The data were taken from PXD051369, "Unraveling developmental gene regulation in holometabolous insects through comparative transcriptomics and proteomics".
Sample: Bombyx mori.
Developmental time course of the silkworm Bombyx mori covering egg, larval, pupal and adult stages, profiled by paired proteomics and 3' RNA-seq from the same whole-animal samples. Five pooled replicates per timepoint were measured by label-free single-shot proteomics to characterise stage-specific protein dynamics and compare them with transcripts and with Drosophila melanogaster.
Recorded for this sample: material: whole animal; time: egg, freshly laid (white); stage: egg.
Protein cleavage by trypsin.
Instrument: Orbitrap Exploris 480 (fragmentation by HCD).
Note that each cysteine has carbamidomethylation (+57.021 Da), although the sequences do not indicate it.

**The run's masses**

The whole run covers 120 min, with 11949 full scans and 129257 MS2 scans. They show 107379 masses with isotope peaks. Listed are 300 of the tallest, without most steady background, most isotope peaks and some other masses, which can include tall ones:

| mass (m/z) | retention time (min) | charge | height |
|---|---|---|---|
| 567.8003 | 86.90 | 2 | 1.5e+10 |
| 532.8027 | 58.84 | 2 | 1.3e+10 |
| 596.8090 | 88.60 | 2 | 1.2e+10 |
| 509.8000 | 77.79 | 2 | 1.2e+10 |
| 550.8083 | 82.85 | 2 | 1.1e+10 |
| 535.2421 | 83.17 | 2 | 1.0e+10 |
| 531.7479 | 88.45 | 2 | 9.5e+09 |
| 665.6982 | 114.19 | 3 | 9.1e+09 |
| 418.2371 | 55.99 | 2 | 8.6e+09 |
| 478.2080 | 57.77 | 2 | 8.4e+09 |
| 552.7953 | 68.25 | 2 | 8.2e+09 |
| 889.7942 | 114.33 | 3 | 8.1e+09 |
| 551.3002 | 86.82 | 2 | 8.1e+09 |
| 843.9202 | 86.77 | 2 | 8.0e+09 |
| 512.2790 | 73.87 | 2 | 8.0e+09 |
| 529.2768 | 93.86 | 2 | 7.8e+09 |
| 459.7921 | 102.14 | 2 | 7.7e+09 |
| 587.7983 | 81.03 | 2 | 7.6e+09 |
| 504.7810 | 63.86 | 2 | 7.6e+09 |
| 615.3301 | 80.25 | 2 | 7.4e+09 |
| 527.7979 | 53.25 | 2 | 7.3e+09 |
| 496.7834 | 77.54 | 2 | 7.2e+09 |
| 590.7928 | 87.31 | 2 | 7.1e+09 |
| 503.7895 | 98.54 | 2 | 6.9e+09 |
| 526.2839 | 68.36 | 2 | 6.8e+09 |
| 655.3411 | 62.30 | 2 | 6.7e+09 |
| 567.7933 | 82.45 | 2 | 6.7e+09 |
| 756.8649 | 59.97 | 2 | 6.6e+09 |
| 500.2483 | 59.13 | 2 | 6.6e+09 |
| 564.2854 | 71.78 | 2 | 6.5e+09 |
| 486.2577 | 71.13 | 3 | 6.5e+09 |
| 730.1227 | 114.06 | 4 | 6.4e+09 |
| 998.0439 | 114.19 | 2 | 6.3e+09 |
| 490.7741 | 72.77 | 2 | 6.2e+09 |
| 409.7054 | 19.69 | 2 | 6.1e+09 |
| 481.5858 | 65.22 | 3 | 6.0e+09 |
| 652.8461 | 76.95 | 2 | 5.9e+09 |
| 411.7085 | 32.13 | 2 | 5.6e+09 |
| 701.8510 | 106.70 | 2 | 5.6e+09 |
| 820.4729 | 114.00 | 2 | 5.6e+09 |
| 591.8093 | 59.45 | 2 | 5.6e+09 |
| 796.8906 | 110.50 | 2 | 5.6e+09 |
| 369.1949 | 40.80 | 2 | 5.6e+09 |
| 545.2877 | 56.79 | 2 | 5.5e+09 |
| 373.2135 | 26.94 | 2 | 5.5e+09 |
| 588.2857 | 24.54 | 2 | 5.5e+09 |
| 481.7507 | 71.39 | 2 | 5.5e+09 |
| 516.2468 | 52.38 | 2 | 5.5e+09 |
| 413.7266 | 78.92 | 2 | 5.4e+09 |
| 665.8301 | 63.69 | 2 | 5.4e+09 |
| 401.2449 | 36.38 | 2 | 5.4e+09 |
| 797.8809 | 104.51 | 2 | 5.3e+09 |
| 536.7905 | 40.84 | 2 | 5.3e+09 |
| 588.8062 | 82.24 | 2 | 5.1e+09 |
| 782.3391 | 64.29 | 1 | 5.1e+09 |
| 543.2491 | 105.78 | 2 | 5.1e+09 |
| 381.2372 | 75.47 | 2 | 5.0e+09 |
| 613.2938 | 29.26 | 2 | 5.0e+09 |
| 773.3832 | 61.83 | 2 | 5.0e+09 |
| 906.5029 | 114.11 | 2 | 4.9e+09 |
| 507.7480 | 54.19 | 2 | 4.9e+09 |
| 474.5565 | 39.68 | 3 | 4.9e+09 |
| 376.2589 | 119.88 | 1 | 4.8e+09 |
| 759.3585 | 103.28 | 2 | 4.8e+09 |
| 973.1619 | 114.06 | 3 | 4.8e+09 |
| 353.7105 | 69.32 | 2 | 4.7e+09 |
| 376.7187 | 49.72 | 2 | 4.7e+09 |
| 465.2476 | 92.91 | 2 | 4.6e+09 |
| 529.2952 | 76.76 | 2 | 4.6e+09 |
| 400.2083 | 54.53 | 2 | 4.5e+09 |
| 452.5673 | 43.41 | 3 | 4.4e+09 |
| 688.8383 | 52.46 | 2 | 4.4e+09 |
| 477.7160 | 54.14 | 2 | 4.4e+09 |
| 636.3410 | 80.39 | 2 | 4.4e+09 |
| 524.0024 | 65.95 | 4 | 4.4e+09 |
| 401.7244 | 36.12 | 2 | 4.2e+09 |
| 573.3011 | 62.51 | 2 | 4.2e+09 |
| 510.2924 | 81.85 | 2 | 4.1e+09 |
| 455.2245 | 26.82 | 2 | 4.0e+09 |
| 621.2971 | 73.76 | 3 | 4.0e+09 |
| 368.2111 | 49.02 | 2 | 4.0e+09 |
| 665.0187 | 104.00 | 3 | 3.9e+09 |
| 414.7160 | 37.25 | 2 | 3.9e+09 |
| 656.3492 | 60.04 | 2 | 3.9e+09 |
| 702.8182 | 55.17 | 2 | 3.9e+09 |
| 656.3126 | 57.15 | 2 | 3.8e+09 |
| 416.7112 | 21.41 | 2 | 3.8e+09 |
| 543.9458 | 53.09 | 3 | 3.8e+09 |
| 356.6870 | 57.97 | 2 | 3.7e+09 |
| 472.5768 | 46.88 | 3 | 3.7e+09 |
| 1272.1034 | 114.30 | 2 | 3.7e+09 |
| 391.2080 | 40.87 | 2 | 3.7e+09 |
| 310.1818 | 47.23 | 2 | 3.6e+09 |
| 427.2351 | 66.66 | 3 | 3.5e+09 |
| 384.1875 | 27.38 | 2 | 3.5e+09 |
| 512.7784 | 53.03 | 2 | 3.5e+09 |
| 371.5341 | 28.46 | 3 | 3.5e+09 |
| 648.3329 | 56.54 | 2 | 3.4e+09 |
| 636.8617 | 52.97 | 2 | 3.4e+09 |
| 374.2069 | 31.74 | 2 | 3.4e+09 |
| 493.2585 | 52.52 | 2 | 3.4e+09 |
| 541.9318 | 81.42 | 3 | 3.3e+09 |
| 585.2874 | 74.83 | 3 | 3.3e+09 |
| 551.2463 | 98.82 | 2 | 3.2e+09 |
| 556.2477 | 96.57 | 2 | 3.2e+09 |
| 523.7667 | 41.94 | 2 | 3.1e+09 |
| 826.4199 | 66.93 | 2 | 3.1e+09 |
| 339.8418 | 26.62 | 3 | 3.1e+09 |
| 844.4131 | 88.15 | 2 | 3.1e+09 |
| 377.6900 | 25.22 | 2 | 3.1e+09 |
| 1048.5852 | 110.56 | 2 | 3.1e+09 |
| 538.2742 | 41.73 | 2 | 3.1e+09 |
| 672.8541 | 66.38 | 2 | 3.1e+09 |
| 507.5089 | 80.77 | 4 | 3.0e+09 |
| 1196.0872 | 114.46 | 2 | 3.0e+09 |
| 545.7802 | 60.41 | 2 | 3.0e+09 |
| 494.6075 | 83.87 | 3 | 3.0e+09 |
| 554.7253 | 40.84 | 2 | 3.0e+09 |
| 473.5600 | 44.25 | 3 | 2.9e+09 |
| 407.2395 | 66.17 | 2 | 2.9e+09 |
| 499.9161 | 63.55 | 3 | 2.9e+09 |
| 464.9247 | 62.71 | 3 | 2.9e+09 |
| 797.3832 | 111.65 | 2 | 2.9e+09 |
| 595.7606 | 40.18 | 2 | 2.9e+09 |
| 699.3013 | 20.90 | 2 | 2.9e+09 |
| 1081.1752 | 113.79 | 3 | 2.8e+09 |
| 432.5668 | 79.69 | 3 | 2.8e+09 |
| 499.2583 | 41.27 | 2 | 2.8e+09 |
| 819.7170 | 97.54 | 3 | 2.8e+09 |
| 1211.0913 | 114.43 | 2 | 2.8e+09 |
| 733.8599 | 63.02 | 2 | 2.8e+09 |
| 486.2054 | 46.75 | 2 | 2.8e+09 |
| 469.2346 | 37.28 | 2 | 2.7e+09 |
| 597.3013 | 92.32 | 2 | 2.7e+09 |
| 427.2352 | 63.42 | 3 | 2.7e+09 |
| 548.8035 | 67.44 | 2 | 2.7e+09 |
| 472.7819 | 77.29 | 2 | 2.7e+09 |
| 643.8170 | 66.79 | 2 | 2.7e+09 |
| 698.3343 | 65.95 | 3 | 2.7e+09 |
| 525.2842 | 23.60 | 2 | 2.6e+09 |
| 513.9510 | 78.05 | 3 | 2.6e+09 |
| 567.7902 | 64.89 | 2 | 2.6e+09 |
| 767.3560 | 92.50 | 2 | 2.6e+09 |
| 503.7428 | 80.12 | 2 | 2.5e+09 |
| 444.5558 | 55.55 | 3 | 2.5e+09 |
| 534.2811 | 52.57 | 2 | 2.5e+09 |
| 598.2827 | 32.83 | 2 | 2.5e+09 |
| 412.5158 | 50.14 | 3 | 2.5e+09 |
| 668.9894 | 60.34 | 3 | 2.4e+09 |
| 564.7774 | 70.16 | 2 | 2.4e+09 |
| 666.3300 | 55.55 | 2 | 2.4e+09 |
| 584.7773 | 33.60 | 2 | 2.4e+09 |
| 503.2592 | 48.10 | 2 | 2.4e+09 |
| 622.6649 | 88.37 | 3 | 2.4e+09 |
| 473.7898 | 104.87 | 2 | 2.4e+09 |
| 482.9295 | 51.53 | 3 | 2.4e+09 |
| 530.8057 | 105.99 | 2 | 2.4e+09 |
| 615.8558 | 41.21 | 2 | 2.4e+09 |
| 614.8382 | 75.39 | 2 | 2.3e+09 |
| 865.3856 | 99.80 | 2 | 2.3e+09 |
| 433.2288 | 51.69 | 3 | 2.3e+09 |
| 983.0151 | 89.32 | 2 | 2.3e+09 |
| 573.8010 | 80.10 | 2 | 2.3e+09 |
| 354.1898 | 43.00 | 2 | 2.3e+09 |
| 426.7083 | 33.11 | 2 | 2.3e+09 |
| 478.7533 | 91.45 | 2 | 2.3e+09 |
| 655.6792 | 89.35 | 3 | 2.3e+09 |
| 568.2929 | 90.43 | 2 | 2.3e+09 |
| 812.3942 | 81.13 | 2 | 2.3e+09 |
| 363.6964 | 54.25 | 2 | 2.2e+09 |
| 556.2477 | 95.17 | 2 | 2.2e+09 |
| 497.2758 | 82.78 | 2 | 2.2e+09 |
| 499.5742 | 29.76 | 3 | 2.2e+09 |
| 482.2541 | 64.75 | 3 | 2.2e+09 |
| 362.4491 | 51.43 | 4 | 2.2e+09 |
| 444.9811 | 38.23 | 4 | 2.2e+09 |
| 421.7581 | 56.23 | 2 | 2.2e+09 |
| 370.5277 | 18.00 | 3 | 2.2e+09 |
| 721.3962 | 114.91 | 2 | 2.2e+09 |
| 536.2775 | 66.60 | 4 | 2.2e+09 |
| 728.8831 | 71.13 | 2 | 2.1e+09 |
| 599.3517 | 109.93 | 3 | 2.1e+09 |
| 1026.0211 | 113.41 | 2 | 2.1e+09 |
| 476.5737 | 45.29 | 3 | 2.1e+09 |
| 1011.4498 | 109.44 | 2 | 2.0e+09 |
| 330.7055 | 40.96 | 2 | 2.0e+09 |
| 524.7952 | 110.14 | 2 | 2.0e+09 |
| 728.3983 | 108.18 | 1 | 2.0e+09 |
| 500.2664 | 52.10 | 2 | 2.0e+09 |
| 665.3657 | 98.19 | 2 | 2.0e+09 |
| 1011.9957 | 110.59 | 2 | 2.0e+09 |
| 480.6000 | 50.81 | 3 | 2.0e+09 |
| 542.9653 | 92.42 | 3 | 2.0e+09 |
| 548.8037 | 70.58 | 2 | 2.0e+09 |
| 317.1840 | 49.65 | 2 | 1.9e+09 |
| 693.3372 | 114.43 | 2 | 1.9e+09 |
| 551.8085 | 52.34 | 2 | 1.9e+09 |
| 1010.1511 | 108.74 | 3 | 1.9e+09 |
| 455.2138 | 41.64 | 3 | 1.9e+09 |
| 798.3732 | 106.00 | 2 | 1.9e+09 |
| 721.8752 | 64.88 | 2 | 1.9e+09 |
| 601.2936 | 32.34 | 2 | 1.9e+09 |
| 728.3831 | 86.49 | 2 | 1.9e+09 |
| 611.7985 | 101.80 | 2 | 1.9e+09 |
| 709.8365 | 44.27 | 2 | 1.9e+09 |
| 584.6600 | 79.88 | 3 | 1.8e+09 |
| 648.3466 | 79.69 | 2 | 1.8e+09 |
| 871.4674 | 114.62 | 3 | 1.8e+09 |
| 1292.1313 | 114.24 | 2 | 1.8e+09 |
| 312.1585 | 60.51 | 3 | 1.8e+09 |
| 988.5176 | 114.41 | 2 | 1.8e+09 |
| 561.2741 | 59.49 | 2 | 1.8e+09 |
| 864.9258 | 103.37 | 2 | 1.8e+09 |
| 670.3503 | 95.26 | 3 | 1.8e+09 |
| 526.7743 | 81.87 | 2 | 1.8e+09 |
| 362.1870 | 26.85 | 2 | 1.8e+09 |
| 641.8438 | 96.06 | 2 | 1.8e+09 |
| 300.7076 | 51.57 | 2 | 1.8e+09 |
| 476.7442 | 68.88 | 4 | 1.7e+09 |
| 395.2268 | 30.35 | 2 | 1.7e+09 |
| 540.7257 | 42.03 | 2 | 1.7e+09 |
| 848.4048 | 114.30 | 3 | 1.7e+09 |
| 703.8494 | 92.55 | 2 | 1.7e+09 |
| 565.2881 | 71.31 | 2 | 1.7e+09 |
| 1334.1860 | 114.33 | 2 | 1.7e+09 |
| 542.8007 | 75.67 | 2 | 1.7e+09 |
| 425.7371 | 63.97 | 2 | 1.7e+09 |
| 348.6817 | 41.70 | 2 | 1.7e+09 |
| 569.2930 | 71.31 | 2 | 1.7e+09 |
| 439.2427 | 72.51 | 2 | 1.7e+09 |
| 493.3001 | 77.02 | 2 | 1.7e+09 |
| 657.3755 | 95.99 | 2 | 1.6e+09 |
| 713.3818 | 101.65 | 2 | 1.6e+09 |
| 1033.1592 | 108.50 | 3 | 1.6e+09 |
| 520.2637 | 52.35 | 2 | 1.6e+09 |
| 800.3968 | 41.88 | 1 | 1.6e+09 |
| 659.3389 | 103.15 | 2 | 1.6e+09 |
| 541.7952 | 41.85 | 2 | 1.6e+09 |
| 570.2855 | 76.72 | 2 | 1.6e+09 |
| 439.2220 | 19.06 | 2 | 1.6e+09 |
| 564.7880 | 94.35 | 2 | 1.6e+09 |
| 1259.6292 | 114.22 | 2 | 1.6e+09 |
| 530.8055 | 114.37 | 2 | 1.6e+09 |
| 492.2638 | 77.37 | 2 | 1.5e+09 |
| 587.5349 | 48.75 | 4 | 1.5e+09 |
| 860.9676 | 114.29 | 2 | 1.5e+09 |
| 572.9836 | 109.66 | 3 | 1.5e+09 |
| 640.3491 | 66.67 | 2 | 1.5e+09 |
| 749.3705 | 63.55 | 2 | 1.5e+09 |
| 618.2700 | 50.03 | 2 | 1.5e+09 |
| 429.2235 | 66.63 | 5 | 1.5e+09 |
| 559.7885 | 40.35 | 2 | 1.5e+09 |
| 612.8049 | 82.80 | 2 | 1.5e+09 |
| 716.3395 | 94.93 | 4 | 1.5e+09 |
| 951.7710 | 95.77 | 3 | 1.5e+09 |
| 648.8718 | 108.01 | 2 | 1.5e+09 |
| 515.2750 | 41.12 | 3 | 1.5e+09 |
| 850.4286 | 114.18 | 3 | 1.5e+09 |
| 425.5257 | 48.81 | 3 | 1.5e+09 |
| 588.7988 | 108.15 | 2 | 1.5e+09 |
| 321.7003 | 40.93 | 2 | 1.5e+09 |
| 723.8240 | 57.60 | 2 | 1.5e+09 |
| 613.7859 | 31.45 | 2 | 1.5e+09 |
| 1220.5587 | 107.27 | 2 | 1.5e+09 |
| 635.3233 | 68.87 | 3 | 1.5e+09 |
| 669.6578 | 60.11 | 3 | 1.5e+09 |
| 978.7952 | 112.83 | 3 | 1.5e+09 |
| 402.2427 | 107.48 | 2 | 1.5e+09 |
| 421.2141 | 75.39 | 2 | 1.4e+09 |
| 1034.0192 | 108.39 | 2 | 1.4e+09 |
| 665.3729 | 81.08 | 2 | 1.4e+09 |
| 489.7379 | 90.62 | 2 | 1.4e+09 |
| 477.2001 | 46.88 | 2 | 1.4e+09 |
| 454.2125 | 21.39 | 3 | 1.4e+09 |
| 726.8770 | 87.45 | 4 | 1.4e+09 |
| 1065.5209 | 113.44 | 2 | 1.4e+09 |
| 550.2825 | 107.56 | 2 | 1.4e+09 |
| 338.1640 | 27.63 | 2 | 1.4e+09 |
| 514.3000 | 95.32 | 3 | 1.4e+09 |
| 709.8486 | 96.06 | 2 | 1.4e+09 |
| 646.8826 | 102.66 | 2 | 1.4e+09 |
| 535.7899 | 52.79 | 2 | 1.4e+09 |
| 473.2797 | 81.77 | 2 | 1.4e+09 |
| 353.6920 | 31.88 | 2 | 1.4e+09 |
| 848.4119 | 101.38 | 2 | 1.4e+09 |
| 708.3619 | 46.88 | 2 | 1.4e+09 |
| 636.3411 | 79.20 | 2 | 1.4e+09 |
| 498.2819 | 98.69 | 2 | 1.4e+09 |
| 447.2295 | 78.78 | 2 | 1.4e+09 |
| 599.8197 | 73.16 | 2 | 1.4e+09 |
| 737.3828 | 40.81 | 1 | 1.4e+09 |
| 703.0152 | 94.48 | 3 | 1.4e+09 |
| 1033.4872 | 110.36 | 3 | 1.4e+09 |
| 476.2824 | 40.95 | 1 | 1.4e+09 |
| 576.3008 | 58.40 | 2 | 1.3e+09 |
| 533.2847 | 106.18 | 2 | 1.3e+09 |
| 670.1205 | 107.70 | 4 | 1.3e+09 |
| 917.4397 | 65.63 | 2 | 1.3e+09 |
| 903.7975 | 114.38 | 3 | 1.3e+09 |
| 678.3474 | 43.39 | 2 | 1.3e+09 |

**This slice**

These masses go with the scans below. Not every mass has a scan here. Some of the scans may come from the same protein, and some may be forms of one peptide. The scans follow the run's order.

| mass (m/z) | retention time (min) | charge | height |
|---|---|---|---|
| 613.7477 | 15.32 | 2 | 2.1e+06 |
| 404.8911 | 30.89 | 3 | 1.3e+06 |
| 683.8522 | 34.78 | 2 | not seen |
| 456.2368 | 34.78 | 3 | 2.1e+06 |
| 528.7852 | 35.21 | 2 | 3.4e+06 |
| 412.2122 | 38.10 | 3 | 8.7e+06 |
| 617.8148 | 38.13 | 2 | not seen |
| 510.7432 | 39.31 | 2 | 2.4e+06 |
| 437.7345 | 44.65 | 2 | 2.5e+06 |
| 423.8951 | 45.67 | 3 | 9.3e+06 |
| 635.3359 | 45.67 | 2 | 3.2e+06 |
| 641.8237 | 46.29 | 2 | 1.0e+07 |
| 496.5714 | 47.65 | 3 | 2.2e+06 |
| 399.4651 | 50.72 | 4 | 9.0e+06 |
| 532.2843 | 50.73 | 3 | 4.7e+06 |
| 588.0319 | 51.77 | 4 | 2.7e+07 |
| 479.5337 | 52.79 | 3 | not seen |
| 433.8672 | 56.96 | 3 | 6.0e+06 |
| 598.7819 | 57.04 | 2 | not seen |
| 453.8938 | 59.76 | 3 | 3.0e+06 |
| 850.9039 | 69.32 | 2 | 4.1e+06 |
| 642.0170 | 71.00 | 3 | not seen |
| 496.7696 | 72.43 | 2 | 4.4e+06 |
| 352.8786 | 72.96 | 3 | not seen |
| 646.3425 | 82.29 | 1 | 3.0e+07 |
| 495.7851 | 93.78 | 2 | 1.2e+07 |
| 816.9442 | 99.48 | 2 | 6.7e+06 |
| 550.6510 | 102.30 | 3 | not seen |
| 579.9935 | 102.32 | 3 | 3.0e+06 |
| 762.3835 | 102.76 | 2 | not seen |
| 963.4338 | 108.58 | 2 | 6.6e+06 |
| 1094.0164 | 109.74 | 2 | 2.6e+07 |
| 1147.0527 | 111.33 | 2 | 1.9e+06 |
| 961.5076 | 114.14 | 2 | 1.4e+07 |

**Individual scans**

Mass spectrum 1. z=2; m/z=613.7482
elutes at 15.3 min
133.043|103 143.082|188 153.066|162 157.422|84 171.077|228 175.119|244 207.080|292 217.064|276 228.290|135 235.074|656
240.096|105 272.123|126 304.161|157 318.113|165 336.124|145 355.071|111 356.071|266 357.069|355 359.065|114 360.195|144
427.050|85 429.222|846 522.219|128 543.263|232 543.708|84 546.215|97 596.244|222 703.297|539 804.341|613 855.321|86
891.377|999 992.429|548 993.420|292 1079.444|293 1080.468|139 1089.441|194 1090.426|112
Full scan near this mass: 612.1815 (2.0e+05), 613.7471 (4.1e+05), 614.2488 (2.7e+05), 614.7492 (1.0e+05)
Assignments: nothing assigned
Possible sequences: unknown

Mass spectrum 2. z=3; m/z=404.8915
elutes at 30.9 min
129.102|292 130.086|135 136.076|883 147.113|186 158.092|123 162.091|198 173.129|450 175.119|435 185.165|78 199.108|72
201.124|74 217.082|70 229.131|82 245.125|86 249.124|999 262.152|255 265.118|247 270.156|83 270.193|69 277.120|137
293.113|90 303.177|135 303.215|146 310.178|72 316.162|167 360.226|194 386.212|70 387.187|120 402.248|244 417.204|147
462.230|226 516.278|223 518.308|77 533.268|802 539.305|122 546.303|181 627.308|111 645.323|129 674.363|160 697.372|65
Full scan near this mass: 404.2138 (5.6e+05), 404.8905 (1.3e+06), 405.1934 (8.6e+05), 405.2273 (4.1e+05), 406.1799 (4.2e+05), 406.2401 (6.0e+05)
Assignments:
175.119  y1 +R
303.177  y2 +Q
402.248  y3 +V
539.305  y4 +H
270.156  y4^2+
270.193  b2 +RL
546.303  b4 +FE
674.363  b5 +Q
158.092  y1-17
518.308  a4
Possible sequences: {"RLFEQHVQR": "confident, 99%"}

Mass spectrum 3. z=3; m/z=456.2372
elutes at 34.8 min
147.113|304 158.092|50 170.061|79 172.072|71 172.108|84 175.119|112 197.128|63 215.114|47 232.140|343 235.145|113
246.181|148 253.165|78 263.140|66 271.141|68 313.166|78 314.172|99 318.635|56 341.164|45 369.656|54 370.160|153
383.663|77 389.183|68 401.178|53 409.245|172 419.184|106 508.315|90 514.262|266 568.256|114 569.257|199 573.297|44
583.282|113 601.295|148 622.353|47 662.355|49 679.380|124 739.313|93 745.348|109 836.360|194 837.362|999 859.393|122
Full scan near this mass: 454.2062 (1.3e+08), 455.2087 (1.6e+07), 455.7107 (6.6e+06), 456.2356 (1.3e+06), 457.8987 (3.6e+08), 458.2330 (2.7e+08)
Assignments:
147.113  y1 +K
246.181  y2 +V
409.245  y3 +Y
508.315  y4 +V
622.353  y5 +N
679.380  y6 +G
514.262  b4
601.295  b5 +S
745.348  b7 +SG
859.393  b8 +N
662.355  y6-17
253.165  b2-17
583.282  b5-18
573.297  a5
271.141  int(GNV)
401.178  int(RED)
Possible sequences: {"IREDSSGNVYVK": "confident, 99%"}

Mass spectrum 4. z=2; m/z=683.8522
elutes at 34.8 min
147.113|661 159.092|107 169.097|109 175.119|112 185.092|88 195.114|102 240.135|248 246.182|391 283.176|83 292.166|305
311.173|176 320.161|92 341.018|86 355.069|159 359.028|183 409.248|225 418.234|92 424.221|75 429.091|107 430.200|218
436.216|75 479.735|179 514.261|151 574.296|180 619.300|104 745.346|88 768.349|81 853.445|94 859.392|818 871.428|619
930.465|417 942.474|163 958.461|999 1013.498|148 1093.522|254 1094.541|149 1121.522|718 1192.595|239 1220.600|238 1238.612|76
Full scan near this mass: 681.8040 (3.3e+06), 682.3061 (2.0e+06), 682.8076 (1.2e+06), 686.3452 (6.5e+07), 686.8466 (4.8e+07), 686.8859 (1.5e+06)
Same neutral mass as scan 3, in a different charge state and at about the same time. Recurring here: that scan's b4, b7, b8, y1, y2 and y3.
Assignments:
147.113  y1 +K
246.182  y2 +V
409.248  y3 +Y
853.445  y8
514.261  b4
745.346  b7 +SSG
859.392  b8 +N
430.200  b8^2+
958.461  b9 +V
479.735  b9^2+
1121.522  b10 +Y
1220.600  b11 +V
930.465  a9
1192.595  a11
Possible sequences: {"IREDSSGNVYVK": "confident, 99%"}

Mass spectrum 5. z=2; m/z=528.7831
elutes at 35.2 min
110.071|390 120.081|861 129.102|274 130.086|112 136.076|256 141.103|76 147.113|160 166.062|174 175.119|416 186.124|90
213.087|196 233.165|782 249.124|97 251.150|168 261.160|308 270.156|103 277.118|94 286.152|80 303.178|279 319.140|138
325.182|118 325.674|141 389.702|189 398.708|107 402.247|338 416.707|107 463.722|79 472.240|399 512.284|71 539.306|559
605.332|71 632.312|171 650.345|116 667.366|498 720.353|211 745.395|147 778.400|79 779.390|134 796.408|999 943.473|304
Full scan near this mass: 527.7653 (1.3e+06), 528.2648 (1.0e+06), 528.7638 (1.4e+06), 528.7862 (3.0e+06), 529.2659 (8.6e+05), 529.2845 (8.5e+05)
Against scan 2, the neutral mass is about 156.10 Da lighter. Shared peaks include scan 2's y1, y2, y3, y4 and y4^2+.
Assignments:
175.119  y1 +R
303.178  y2 +Q
402.247  y3 +V
539.306  y4 +H
270.156  y4^2+
667.366  y5 +Q
796.408  y6 +E
398.708  y6^2+
943.473  y7 +F
472.240  y7^2+
261.160  b2 +LF
286.152  y2-17
325.674  y5-17^2+
778.400  y6-18
389.702  y6-18^2+
233.165  a2
249.124  int(FE-28)
277.118  int(FE)
110.071  imm H
120.081  imm F
Possible sequences: {"LFEQHVQR": "confident, 99%"}

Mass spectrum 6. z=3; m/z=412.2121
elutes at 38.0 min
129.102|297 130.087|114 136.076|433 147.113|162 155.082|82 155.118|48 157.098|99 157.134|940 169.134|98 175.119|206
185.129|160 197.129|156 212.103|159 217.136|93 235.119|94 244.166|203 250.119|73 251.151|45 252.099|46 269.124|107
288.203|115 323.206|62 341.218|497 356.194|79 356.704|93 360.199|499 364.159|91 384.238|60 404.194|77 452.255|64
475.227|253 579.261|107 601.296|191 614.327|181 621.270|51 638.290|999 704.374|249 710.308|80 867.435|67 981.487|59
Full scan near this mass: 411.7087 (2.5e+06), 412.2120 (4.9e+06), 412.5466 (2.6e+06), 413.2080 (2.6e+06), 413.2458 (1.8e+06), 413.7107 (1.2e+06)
Assignments:
147.113  y1 +K
244.166  y2 +P
341.218  y3 +P
704.374  y6 +PHE
867.435  y7 +Y
981.487  y8 +N
157.098  b2 +VG
130.087  y1-17
323.206  y3-18
452.255  y4-18
129.102  a2
269.124  int(GPN)
364.159  int(PHE)
136.076  imm Y
Possible sequences: {"VGPNYPHEPPK": "confident, 99%"}

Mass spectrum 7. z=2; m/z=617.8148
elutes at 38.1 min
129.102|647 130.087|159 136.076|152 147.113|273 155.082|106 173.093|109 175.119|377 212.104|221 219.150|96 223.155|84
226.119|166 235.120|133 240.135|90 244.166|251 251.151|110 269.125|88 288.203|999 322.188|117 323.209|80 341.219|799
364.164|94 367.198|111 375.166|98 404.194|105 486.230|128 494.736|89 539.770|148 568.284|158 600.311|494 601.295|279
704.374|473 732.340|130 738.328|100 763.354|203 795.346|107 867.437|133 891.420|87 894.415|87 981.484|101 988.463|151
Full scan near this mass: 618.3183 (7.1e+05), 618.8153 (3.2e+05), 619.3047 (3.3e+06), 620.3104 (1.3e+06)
The same neutral mass as scan 6, in a different charge state and at about the same time. Recurring here: that scan's y1, y2, y3, y6, y7 and y8.
Assignments:
147.113  y1 +K
244.166  y2 +P
341.219  y3 +P
704.374  y6 +PHE
867.437  y7 +Y
981.484  y8 +N
539.770  y9^2+ +P
568.284  y10^2+ +G
894.415  b8
130.087  y1-17
323.209  y3-18
129.102  a2
155.082  int(GP)
212.104  int(PN)
235.120  int(PH)
269.125  int(GPN)
364.164  int(PHE)
375.166  int(PNY)
136.076  imm Y
Possible sequences: {"VGPNYPHEPPK": "confident, 99%"}

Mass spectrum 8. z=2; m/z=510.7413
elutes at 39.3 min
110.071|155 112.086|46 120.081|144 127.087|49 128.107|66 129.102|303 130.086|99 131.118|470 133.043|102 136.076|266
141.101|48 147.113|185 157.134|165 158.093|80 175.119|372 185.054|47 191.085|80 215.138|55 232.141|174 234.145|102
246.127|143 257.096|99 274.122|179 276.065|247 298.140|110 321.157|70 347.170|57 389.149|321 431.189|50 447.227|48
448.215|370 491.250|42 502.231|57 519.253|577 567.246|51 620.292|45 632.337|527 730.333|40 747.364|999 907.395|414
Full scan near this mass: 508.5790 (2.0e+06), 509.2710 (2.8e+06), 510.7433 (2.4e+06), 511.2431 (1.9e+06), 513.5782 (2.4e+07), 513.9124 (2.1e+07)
Assignments:
175.119  y1 +R
448.215  y4 +GSE
519.253  y5 +A
632.337  y6 +L
747.364  y7 +D
907.395  y8 +C
274.122  b2 +LC
389.149  b3 +D
502.231  b4 +L
158.093  y1-17
431.189  y4-17
730.333  y7-17
246.127  a2
276.065  int(CD)
112.086  imm R-17
133.043  imm C(cam)
Possible sequences: {"LCDLAGSER": "confident, 99%"}

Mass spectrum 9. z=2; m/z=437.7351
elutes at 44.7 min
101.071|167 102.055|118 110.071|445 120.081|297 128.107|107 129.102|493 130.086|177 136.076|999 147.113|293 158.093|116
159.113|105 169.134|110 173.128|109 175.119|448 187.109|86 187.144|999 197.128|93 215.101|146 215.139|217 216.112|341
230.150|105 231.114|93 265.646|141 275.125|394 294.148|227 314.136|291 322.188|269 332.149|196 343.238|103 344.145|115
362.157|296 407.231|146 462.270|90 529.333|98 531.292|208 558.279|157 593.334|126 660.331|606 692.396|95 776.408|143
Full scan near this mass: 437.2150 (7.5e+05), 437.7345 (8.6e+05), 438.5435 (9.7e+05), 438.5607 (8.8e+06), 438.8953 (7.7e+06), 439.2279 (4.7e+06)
Assignments:
175.119  y1 +R
531.292  y5
660.331  y6 +E
215.139  b2 +TI
158.093  y1-17
197.128  b2-18
187.144  a2
102.055  imm E
Possible sequences: {"TIEALGDR": "fairly confident, 90%"}
Likely also present: HHSPVYSVIM[+15.9949]K, charge 3, m/z 438.56; its peaks: y1 147.113, b2 275.125, y2 294.148, b3 362.157, y3 407.231, b5 558.279, y5 593.334

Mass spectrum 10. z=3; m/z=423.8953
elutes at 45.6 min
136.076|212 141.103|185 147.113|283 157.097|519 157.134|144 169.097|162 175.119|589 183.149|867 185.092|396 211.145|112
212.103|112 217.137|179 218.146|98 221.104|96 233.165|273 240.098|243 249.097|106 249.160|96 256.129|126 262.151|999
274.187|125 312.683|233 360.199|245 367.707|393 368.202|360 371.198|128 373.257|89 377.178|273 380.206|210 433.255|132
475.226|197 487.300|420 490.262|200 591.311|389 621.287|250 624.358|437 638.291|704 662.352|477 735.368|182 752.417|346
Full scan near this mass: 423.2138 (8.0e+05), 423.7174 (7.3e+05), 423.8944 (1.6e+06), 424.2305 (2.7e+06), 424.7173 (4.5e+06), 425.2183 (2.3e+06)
Assignments:
175.119  y1 +R
274.187  y2 +V
373.257  y3 +V
487.300  y4 +N
624.358  y5 +H
312.683  y5^2+
752.417  y6 +Q
433.255  y7^2+ +I
368.202  y6-17^2+
240.098  b2-18
Possible sequences: {"EQFIQHNVVR": "confident, 99%"}

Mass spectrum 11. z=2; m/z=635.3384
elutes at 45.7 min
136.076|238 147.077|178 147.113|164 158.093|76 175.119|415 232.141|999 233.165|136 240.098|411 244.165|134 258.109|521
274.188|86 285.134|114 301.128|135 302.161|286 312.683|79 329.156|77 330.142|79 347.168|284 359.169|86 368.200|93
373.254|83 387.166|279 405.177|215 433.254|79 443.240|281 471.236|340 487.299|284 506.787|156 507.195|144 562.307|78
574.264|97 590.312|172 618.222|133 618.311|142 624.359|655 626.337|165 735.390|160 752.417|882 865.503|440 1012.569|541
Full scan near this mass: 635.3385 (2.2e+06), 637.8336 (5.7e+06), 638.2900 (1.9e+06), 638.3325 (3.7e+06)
The same neutral mass as scan 10, at another charge and at about the same time. Recurring here: that scan's y1, y2, y3, y4, y5, y5^2+, y6 and y7^2+.
Assignments:
175.119  y1 +R
274.188  y2 +V
373.254  y3 +V
487.299  y4 +N
624.359  y5 +H
312.683  y5^2+
752.417  y6 +Q
865.503  y7 +I
433.254  y7^2+
1012.569  y8 +F
506.787  y8^2+
258.109  b2 +EQ
405.177  b3 +F
158.093  y1-17
735.390  y6-17
368.200  y6-17^2+
562.307  y9-17^2+
240.098  b2-18
387.166  b3-18
626.337  precursor-18^2+
Possible sequences: {"EQFIQHNVVR": "confident, 99%"}

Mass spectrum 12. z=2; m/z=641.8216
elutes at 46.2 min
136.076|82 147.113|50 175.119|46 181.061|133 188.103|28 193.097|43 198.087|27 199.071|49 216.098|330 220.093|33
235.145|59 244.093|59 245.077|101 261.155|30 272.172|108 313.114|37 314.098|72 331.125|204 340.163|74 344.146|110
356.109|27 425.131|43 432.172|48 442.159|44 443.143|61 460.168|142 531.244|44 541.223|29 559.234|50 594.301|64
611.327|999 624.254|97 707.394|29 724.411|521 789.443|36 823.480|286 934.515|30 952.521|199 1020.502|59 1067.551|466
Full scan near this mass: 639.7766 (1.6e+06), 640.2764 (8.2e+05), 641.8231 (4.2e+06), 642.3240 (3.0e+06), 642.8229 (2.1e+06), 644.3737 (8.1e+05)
Assignments:
175.119  y1 +R
272.172  y2 +P
611.327  y5 +PNQ
724.411  y6 +L
823.480  y7 +V
952.521  y8 +E
1067.551  y9 +D
216.098  b2 +SQ
331.125  b3 +D
460.168  b4 +E
559.234  b5 +V
594.301  y5-17
934.515  y8-18
198.087  b2-18
199.071  b2-17
313.114  b3-18
314.098  b3-17
442.159  b4-18
443.143  b4-17
541.223  b5-18
188.103  a2
432.172  a4
531.244  a5
244.093  int(QD)
245.077  int(DE)
340.163  int(PNQ)
344.146  int(DEV)
Possible sequences: {"SQDEVLPNQPR": "confident, 99%"}

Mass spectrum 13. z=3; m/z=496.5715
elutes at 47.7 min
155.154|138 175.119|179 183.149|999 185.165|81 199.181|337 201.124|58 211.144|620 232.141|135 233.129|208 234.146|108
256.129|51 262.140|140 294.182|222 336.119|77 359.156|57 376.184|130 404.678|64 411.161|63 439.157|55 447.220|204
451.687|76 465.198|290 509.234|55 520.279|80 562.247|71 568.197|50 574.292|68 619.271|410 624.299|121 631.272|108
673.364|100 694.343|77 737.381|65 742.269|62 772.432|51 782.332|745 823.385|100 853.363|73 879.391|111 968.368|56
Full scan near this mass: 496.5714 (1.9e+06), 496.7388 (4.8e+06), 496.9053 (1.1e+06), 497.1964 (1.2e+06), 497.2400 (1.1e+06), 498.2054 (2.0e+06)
Assignments:
294.182  y2 +FK
520.279  y4 +PE
694.343  y6 +SS
823.385  y7 +E
509.234  y9^2+ +GH
631.272  y11^2+ +DE
199.181  a2
Possible sequences: {"LIDEGHESSPEFK": "fairly confident, 90%"}

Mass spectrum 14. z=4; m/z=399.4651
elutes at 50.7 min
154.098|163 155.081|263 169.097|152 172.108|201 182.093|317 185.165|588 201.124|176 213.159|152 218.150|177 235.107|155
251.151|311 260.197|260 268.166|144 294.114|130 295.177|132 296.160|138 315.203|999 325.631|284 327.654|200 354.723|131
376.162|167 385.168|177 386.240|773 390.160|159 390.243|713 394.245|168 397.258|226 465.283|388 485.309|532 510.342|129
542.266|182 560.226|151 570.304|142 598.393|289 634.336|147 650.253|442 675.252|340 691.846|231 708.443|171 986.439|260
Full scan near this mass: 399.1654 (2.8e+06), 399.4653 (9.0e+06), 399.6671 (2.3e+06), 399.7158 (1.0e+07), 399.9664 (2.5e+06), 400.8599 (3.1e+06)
Assignments:
260.197  y2 +LK
397.258  y3 +H
510.342  y4 +L
708.443  y6 +PT
354.723  y6^2+
570.304  y9^2+ +CRD
634.336  y10^2+ +Q
691.846  y11^2+ +D
213.159  b2 +VL
185.165  a2
465.283  int(TLHL)
560.226  int(DQCR)
Possible sequences: {"VLDQCRDPTLHLK": "confident, 99%"}

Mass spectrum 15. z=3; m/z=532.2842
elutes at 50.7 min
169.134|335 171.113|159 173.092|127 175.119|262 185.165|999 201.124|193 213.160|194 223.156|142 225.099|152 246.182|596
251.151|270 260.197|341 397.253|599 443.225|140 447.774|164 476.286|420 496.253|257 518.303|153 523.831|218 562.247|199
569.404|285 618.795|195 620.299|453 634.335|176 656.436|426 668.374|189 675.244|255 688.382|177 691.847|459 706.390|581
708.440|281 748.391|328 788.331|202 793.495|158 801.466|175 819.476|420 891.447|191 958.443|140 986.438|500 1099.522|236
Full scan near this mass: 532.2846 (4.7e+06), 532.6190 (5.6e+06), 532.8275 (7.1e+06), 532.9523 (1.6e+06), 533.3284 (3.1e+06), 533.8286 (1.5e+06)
The same neutral mass as scan 14, in a different charge state and at about the same time. Shared peaks include that scan's b2, y2, y3, y6, y10^2+ and y11^2+.
Assignments:
260.197  y2 +LK
397.253  y3 +H
708.440  y6 +PTL
634.335  y10^2+
691.847  y11^2+ +D
748.391  y12^2+ +L
213.160  b2 +VL
185.165  a2
Possible sequences: {"VLDQCRDPTLHLK": "confident, 99%"}
Likely also present: IGTHSPLIVK, charge 2, m/z 532.83; its peaks: b2 171.113, y2 246.182, b5 496.253, y5 569.404, y6 656.436, b7 706.390, y7 793.495, b8 819.476

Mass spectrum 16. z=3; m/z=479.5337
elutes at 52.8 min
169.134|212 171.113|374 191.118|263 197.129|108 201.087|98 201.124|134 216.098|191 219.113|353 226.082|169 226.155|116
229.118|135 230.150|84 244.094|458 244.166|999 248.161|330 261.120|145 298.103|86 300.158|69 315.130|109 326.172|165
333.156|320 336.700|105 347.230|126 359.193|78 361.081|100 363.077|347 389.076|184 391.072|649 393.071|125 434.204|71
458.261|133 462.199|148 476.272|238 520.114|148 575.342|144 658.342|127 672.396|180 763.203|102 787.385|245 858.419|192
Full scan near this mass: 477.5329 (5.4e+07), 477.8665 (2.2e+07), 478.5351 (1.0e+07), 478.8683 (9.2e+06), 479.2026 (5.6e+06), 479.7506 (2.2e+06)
Assignments: nothing assigned
Possible sequences: unassigned

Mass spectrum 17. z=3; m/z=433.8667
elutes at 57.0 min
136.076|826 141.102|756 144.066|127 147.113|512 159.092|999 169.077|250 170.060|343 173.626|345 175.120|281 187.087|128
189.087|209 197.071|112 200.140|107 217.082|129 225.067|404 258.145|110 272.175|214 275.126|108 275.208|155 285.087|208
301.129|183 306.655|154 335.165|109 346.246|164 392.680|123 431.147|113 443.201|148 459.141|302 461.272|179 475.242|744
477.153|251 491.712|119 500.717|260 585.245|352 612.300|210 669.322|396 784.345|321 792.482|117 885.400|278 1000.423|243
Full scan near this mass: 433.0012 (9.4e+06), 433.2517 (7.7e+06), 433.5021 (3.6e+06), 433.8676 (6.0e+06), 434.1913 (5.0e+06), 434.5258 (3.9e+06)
Assignments:
175.120  y1 +R
475.242  y4 +GGW
612.300  y5 +H
306.655  y5^2+
669.322  y6 +G
335.165  y6^2+
784.345  y7 +D
392.680  y7^2+
885.400  y8 +T
443.201  y8^2+
1000.423  y9 +D
500.717  y9^2+
491.712  y9-18^2+
585.245  y10-17^2+
272.175  a2
189.087  int(DT-28)
217.082  int(DT)
301.129  int(GGW)
159.092  imm W
Possible sequences: {"IWDTDGHGGWR": "confident, 99%"}

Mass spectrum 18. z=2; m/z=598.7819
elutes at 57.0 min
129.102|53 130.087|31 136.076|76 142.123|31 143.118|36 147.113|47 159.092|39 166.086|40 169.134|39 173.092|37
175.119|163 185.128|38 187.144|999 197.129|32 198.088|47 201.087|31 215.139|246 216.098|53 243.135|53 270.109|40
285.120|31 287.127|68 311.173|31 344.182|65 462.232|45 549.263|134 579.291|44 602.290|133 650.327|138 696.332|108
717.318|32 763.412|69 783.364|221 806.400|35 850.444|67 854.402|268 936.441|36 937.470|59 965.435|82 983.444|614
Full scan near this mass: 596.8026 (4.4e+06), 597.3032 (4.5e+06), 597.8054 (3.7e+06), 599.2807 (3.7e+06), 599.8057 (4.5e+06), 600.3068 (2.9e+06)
Assignments:
175.119  y1 +R
579.291  y4 +QFE
650.327  y5 +A
763.412  y6 +L
850.444  y7 +S
937.470  y8 +S
Possible sequences: {"GSDSSLAQFER": "fairly confident, 90%"}

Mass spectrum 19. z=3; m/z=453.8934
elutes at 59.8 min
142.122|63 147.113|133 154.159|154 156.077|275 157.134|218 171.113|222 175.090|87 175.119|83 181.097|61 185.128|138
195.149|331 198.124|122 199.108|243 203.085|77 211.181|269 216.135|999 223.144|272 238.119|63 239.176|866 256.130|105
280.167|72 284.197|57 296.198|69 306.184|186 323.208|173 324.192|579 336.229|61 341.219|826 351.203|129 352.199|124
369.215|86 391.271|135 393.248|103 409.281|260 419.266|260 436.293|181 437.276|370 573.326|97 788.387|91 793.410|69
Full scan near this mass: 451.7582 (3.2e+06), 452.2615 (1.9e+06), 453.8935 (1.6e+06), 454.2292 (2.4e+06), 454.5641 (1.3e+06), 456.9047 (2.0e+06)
Assignments:
156.077  y1 +H
352.199  y3 +PV
788.387  y7
185.128  b2 +LA
157.134  a2
Possible sequences: {"LAAMANPAHMPVH": "fairly confident, 90%"}

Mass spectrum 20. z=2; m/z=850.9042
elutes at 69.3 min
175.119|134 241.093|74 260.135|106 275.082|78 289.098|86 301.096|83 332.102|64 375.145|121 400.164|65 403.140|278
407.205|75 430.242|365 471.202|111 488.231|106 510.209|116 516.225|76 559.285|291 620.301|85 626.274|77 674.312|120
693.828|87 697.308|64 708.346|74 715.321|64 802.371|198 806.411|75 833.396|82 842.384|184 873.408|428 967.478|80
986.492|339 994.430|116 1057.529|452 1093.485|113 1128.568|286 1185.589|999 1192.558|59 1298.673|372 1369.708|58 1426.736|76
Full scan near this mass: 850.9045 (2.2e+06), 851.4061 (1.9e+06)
Assignments:
175.119  y1 +R
430.242  y4 +PSA
559.285  y5 +E
674.312  y6 +D
802.371  y7 +Q
873.408  y8 +A
986.492  y9 +L
1057.529  y10 +A
1128.568  y11 +A
1185.589  y12 +G
1298.673  y13 +L
1369.708  y14 +A
1426.736  y15 +G
275.082  b3 +GGC
332.102  b4 +G
403.140  b5 +A
516.225  b6 +L
715.321  b9 +GAA
626.274  b8-18
697.308  b9-18
375.145  a5
488.231  a6
289.098  int(CGA)
Possible sequences: {"GGCGALGAALAQDEPSAR": "confident, 99%"}

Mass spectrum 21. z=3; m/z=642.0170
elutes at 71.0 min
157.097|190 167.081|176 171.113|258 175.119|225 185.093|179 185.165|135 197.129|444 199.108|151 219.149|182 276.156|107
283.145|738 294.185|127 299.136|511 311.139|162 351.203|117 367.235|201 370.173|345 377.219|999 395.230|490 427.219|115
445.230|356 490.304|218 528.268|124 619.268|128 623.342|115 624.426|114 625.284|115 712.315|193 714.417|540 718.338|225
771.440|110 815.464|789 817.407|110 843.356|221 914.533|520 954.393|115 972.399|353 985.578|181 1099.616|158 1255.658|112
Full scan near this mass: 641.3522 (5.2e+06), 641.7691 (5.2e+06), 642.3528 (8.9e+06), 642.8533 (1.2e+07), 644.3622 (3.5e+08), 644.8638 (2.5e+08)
Assignments:
175.119  y1 +R
619.268  y5
718.338  y6 +V
817.407  y7 +V
1255.658  y11
219.149  a2
Possible sequences: {"VFVGHKPVEIVVEEADR selected as M+1": "fairly confident, 85%", "other": "doubtful, 15%"}

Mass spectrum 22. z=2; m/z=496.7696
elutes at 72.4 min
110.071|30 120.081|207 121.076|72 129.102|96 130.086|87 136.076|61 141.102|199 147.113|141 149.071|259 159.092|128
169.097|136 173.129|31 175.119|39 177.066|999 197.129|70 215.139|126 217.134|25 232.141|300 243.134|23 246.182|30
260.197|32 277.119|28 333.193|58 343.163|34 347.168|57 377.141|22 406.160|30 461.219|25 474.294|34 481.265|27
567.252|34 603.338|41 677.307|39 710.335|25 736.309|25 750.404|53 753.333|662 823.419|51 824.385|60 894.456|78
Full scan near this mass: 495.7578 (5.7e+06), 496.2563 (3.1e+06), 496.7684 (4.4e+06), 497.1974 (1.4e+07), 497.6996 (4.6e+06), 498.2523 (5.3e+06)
Assignments:
147.113  y1 +K
246.182  y2 +V
474.294  y4 +EV
603.338  y5 +E
750.404  y6 +F
243.134  b2 +EI
129.102  y1-18
130.086  y1-17
215.139  a2
120.081  imm F
Possible sequences: {"EIFEEVVK": "fairly confident, 90%"}

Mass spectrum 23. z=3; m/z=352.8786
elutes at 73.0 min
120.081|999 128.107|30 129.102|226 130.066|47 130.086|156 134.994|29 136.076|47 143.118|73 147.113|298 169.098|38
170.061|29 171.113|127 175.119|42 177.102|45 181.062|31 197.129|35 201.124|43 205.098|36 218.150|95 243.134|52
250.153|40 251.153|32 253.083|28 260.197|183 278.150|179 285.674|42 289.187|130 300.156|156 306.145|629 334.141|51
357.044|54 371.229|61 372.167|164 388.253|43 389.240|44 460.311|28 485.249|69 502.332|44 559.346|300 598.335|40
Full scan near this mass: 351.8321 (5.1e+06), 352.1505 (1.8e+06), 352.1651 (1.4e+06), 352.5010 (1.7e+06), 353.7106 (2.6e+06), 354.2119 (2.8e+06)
Assignments:
147.113  y1 +K
218.150  y2 +A
289.187  y3 +A
388.253  y4 +V
372.167  b3 +SFH
485.249  b4 +L
598.335  b5 +L
129.102  y1-18
130.086  y1-17
201.124  y2-17
371.229  y4-17
143.118  int(AV-28)
171.113  int(AV)
120.081  imm F
Possible sequences: {"SFHLLAVAAK": "confident, 99%"}

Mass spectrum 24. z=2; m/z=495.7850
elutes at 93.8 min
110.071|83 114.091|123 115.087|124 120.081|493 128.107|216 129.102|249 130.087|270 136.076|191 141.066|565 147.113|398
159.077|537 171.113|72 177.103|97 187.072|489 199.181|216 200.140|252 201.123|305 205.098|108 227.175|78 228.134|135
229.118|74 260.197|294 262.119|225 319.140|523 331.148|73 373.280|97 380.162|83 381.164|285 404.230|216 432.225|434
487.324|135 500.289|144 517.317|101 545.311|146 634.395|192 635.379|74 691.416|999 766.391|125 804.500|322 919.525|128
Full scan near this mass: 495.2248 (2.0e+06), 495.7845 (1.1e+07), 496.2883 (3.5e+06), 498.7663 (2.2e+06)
Assignments:
147.113  y1 +K
260.197  y2 +L
373.280  y3 +I
487.324  y4 +N
634.395  y5 +F
691.416  y6 +G
804.500  y7 +L
919.525  y8 +D
187.072  b2 +AD
129.102  y1-18
130.087  y1-17
159.077  a2
171.113  int(LG)
177.103  int(GF-28)
199.181  int(IL-28)
200.140  int(NI-28)
201.123  int(DL-28)
205.098  int(GF)
227.175  int(IL)
228.134  int(NI)
229.118  int(DL)
262.119  int(FN)
319.140  int(GFN)
432.225  int(LGFN)
120.081  imm F
Possible sequences: {"ADLGFNILK": "confident, 99%"}

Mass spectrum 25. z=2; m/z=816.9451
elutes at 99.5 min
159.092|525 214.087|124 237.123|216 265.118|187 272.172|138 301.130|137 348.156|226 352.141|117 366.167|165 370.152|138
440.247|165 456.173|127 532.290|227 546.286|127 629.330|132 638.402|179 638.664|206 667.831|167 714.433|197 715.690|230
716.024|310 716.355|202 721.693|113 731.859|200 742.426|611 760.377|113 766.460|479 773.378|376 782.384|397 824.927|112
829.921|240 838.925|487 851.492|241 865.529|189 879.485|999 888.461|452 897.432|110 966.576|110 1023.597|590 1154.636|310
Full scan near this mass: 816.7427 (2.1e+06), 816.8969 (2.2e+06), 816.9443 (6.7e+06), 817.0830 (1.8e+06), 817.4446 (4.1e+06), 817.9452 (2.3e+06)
Assignments:
272.172  y2 +PR
638.402  y6
766.460  y8 +GA
865.529  y9 +V
966.576  y10 +T
1023.597  y11 +G
1154.636  y12 +M
265.118  b2 +TY
366.167  b3 +T
348.156  b3-18
237.123  a2
Possible sequences: {"TYTLMGTVGAPGLVPR": "confident, 99%"}

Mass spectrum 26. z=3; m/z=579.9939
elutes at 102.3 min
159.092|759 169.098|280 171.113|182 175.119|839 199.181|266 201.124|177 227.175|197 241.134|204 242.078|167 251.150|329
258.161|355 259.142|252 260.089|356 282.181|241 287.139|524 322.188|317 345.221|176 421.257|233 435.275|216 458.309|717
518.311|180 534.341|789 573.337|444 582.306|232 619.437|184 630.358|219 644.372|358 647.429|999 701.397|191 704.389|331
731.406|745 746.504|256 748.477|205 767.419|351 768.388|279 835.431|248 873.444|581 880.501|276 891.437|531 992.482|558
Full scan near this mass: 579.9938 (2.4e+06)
Assignments:
175.119  y1 +R
458.309  y4 +GII
573.337  y5 +D
644.372  y6 +A
731.406  y7 +S
891.437  y8 +C
992.482  y9 +T
251.150  b2 +HL
421.257  b4 +GL
534.341  b5 +L
647.429  b6 +L
171.113  int(LG)
199.181  int(LL-28)
201.124  int(VT)
227.175  int(LL)
Possible sequences: {"HLGLLLVTCSADGIIR": "confident, 99%"}

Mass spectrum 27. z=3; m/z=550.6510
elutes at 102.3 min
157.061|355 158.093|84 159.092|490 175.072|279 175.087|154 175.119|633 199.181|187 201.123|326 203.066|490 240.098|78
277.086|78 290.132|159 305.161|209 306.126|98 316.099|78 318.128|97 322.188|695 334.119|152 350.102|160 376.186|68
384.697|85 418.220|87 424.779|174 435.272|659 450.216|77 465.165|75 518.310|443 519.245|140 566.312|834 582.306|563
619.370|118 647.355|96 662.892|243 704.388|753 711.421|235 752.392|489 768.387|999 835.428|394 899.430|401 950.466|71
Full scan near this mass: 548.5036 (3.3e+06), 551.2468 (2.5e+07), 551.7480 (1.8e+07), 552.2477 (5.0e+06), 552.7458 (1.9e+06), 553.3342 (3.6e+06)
Assignments:
175.119  y1 +R
424.779  y7^2+
619.370  y10^2+ +FIE
662.892  y11^2+ +S
711.421  y12^2+ +P
158.093  y1-17
201.123  a2
Possible sequences: {"DIPSFIEPRPPLIR": "fairly confident, 90%"}
Likely also present: SDM[+15.9949]WMIFR, charge 2, m/z 551.25; its peaks: b2 203.066, y2 322.188, b3 350.102, y3 435.272, y4 566.312, y5 752.392, y6 899.430

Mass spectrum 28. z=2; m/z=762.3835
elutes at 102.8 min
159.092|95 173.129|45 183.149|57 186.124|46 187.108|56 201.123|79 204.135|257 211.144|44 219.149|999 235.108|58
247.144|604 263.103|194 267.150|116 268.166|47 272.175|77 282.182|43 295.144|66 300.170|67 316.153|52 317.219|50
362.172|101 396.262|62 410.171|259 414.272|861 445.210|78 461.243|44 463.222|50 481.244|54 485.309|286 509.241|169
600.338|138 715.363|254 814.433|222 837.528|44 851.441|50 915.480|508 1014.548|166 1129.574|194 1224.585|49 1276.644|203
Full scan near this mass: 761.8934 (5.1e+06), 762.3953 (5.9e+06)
Assignments:
461.243  y3 +QWK
851.441  y6 +YLN
1224.585  y9 +NMQ
300.170  b2 +LW
272.175  a2
159.092  imm W
Possible sequences: {"LWNMQYLNQWK": "fairly confident, 90%"}
Likely also present: VFFDVTVDDAPLGK, charge 2, m/z 761.89; its peaks: y2 204.135, b2 247.144, y3 317.219, y4 414.272, y5 485.309, b4 509.241, y6 600.338, y7 715.363, y8 814.433, y9 915.480, y10 1014.548, y11 1129.574, y12 1276.644

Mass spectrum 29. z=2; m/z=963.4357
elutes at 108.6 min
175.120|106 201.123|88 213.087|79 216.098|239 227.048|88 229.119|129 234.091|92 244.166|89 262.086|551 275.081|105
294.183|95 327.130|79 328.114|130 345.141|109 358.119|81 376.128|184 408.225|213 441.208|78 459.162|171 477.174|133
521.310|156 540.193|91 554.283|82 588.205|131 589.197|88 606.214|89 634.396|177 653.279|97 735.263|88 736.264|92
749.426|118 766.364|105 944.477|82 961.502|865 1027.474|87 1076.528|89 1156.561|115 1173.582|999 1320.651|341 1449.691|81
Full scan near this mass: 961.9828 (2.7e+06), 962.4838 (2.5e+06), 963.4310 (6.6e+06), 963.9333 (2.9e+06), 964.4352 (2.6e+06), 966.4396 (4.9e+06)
Assignments:
294.183  y2 +FK
408.225  y3 +N
521.310  y4 +L
634.396  y5 +L
749.426  y6 +D
961.502  y8 +PD
1076.528  y9 +D
1173.582  y10 +P
1320.651  y11 +F
1449.691  y12 +E
262.086  b2 +TC
376.128  b3 +N
477.174  b4 +T
944.477  y8-17
1156.561  y10-17
358.119  b3-18
459.162  b4-18
588.205  b5-18
589.197  b5-17
736.264  b6-17
234.091  a2
201.123  int(DL-28)
213.087  int(PD)
216.098  int(NT)
229.119  int(DL)
275.081  int(CN)
327.130  int(NTE-18)
328.114  int(DPD)
345.141  int(NTE)
540.193  int(PDPDD)
554.283  int(PDDLL)
653.279  int(PDPDDL)
Possible sequences: {"TCNTEFPDPDDLLNFK": "confident, 99%"}

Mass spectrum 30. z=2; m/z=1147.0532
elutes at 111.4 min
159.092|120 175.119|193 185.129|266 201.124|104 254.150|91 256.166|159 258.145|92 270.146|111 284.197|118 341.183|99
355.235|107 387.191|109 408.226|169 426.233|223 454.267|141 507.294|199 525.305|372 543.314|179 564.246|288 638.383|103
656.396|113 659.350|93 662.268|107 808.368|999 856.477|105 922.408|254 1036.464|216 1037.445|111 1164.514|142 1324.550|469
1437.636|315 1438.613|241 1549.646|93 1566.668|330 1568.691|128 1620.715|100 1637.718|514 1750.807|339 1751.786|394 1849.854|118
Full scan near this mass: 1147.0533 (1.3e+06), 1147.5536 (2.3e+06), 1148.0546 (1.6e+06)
Assignments:
564.246  y4
808.368  y6 +PF
922.408  y7 +N
1036.464  y8 +N
1164.514  y9 +Q
1324.550  y10 +C
1437.636  y11 +L
1566.668  y12 +E
1637.718  y13 +A
1750.807  y14 +L
1849.854  y15 +V
185.129  b2 +AL
256.166  b3 +A
543.314  b6 +STV
656.396  b7 +L
856.477  b9 +AE
258.145  y2-18
387.191  y3-17
1549.646  y12-17
426.233  b5-18
525.305  b6-18
638.383  b7-18
201.124  int(TV)
284.197  int(VLA)
Possible sequences: {"ALASTVLAELCQNNPFCQEK": "confident, 99%"}

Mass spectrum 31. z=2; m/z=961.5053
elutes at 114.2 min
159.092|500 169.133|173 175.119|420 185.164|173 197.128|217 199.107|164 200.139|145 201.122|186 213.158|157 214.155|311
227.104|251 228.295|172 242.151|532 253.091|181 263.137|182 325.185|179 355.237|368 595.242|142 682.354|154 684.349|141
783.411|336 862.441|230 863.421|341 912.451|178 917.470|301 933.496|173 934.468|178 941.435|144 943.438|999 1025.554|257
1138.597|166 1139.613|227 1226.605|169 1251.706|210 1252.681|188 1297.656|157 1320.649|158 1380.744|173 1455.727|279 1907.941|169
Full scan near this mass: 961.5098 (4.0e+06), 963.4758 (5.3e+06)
Assignments:
175.119  y1 +R
684.349  y5
783.411  y6 +V
912.451  y7 +E
1025.554  y8 +L
1251.706  y10 +LI
1139.613  b9
355.237  int(LQL)
159.092  imm W
Possible sequences: {"WENLQLILEVYQFAR": "fairly confident, 90%"}

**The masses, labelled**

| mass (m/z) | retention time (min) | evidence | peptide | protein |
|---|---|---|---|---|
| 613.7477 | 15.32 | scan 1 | unknown | - |
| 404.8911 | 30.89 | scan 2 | RLFEQHVQR | E2 NEDD8-conjugating enzyme (Q2F5S2) |
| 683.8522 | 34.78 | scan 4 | IREDSSGNVYVK | Kinesin motor domain-containing protein (A0A8R1WJQ9) |
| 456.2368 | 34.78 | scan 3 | IREDSSGNVYVK | Kinesin motor domain-containing protein (A0A8R1WJQ9) |
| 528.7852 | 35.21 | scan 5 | LFEQHVQR | E2 NEDD8-conjugating enzyme (Q2F5S2) |
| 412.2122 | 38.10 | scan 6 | VGPNYPHEPPK | E2 NEDD8-conjugating enzyme (Q2F5S2) |
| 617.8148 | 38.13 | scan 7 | VGPNYPHEPPK | E2 NEDD8-conjugating enzyme (Q2F5S2) |
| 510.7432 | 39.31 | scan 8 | LCDLAGSER | Kinesin motor domain-containing protein (A0A8R1WJQ9) |
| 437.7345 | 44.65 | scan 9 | TIEALGDR | Spectrin beta chain (A0A8R2R021) |
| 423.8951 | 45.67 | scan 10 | EQFIQHNVVR | Nucleotide exchange factor Fes1 domain-containing protein (A0A8R1WLT9) |
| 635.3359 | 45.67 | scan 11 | EQFIQHNVVR | Nucleotide exchange factor Fes1 domain-containing protein (A0A8R1WLT9) |
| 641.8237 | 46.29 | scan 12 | SQDEVLPNQPR | Nucleotide exchange factor Fes1 domain-containing protein (A0A8R1WLT9) |
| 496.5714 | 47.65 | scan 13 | LIDEGHESSPEFK | Spectrin beta chain (A0A8R2R021) |
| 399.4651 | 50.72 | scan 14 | VLDQCRDPTLHLK | Nucleotide exchange factor Fes1 domain-containing protein (A0A8R1WLT9) |
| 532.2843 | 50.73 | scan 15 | VLDQCRDPTLHLK | Nucleotide exchange factor Fes1 domain-containing protein (A0A8R1WLT9) |
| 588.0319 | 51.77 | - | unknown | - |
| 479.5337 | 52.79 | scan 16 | unknown | - |
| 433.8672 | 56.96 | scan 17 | IWDTDGHGGWR | Sec13-like protein (Q1HPY4) |
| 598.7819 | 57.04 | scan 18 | GSDSSLAQFER | Kinesin motor domain-containing protein (A0A8R1WJQ9) |
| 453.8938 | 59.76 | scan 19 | LAAMANPAHMPVH | Sec13-like protein (Q1HPY4) |
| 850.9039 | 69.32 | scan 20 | GGCGALGAALAQDEPSAR | Nucleotide exchange factor Fes1 domain-containing protein (A0A8R1WLT9) |
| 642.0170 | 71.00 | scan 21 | VFVGHKPVEIVVEEADR selected as M+1 | Nucleotide exchange factor Fes1 domain-containing protein (A0A8R1WLT9) |
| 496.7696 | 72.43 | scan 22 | EIFEEVVK | Kinesin motor domain-containing protein (A0A8R1WJQ9) |
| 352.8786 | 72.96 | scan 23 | SFHLLAVAAK | Sec13-like protein (Q1HPY4) |
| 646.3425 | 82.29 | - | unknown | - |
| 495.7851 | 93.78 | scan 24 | ADLGFNILK | Kinesin motor domain-containing protein (A0A8R1WJQ9) |
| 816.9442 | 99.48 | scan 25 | TYTLMGTVGAPGLVPR | Kinesin motor domain-containing protein (A0A8R1WJQ9) |
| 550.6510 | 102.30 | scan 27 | DIPSFIEPRPPLIR | Kinesin motor domain-containing protein (A0A8R1WJQ9) |
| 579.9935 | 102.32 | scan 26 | HLGLLLVTCSADGIIR | Sec13-like protein (Q1HPY4) |
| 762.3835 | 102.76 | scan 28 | LWNMQYLNQWK | Sec13-like protein (Q1HPY4) |
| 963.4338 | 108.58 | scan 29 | TCNTEFPDPDDLLNFK | E2 NEDD8-conjugating enzyme (Q2F5S2) |
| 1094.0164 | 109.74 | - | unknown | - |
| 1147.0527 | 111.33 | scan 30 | ALASTVLAELCQNNPFCQEK | Nucleotide exchange factor Fes1 domain-containing protein (A0A8R1WLT9) |
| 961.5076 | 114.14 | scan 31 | WENLQLILEVYQFAR | Spectrin beta chain (A0A8R2R021) |

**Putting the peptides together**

- Scans 2, 5, 6, 7 and 29: 4 peptides of E2 NEDD8-conjugating enzyme (692934, Q2F5S2). These scans cover residues 46-61, 82-92 and 158-166 of its 183 residues.
- Scans 3, 4, 8, 18, 22, 24, 25 and 27: 7 peptides of Kinesin motor domain-containing protein (A0A8R1WJQ9). These scans cover residues 19-32, 123-130, 155-170, 276-287, 348-356, 832-842 and 862-870 of its 1291 residues.
- Scans 9, 13 and 31: 3 peptides of Spectrin beta chain (A0A8R2R021). These scans cover residues 317-324, 1552-1564 and 2010-2024 of its 2403 residues.
- Scans 10, 11, 12, 14, 15, 20, 21 and 30: 6 peptides of Nucleotide exchange factor Fes1 domain-containing protein (A0A8R1WLT9). These scans cover residues 21-31, 152-171, 218-235, 254-263, 295-307 and 336-352 of its 352 residues.
- Scans 17, 19, 23, 26 and 28: 5 peptides of Sec13-like protein (732957, Q1HPY4). These scans cover residues 46-56, 134-149, 257-266, 328-338 and 365-377 of its 377 residues.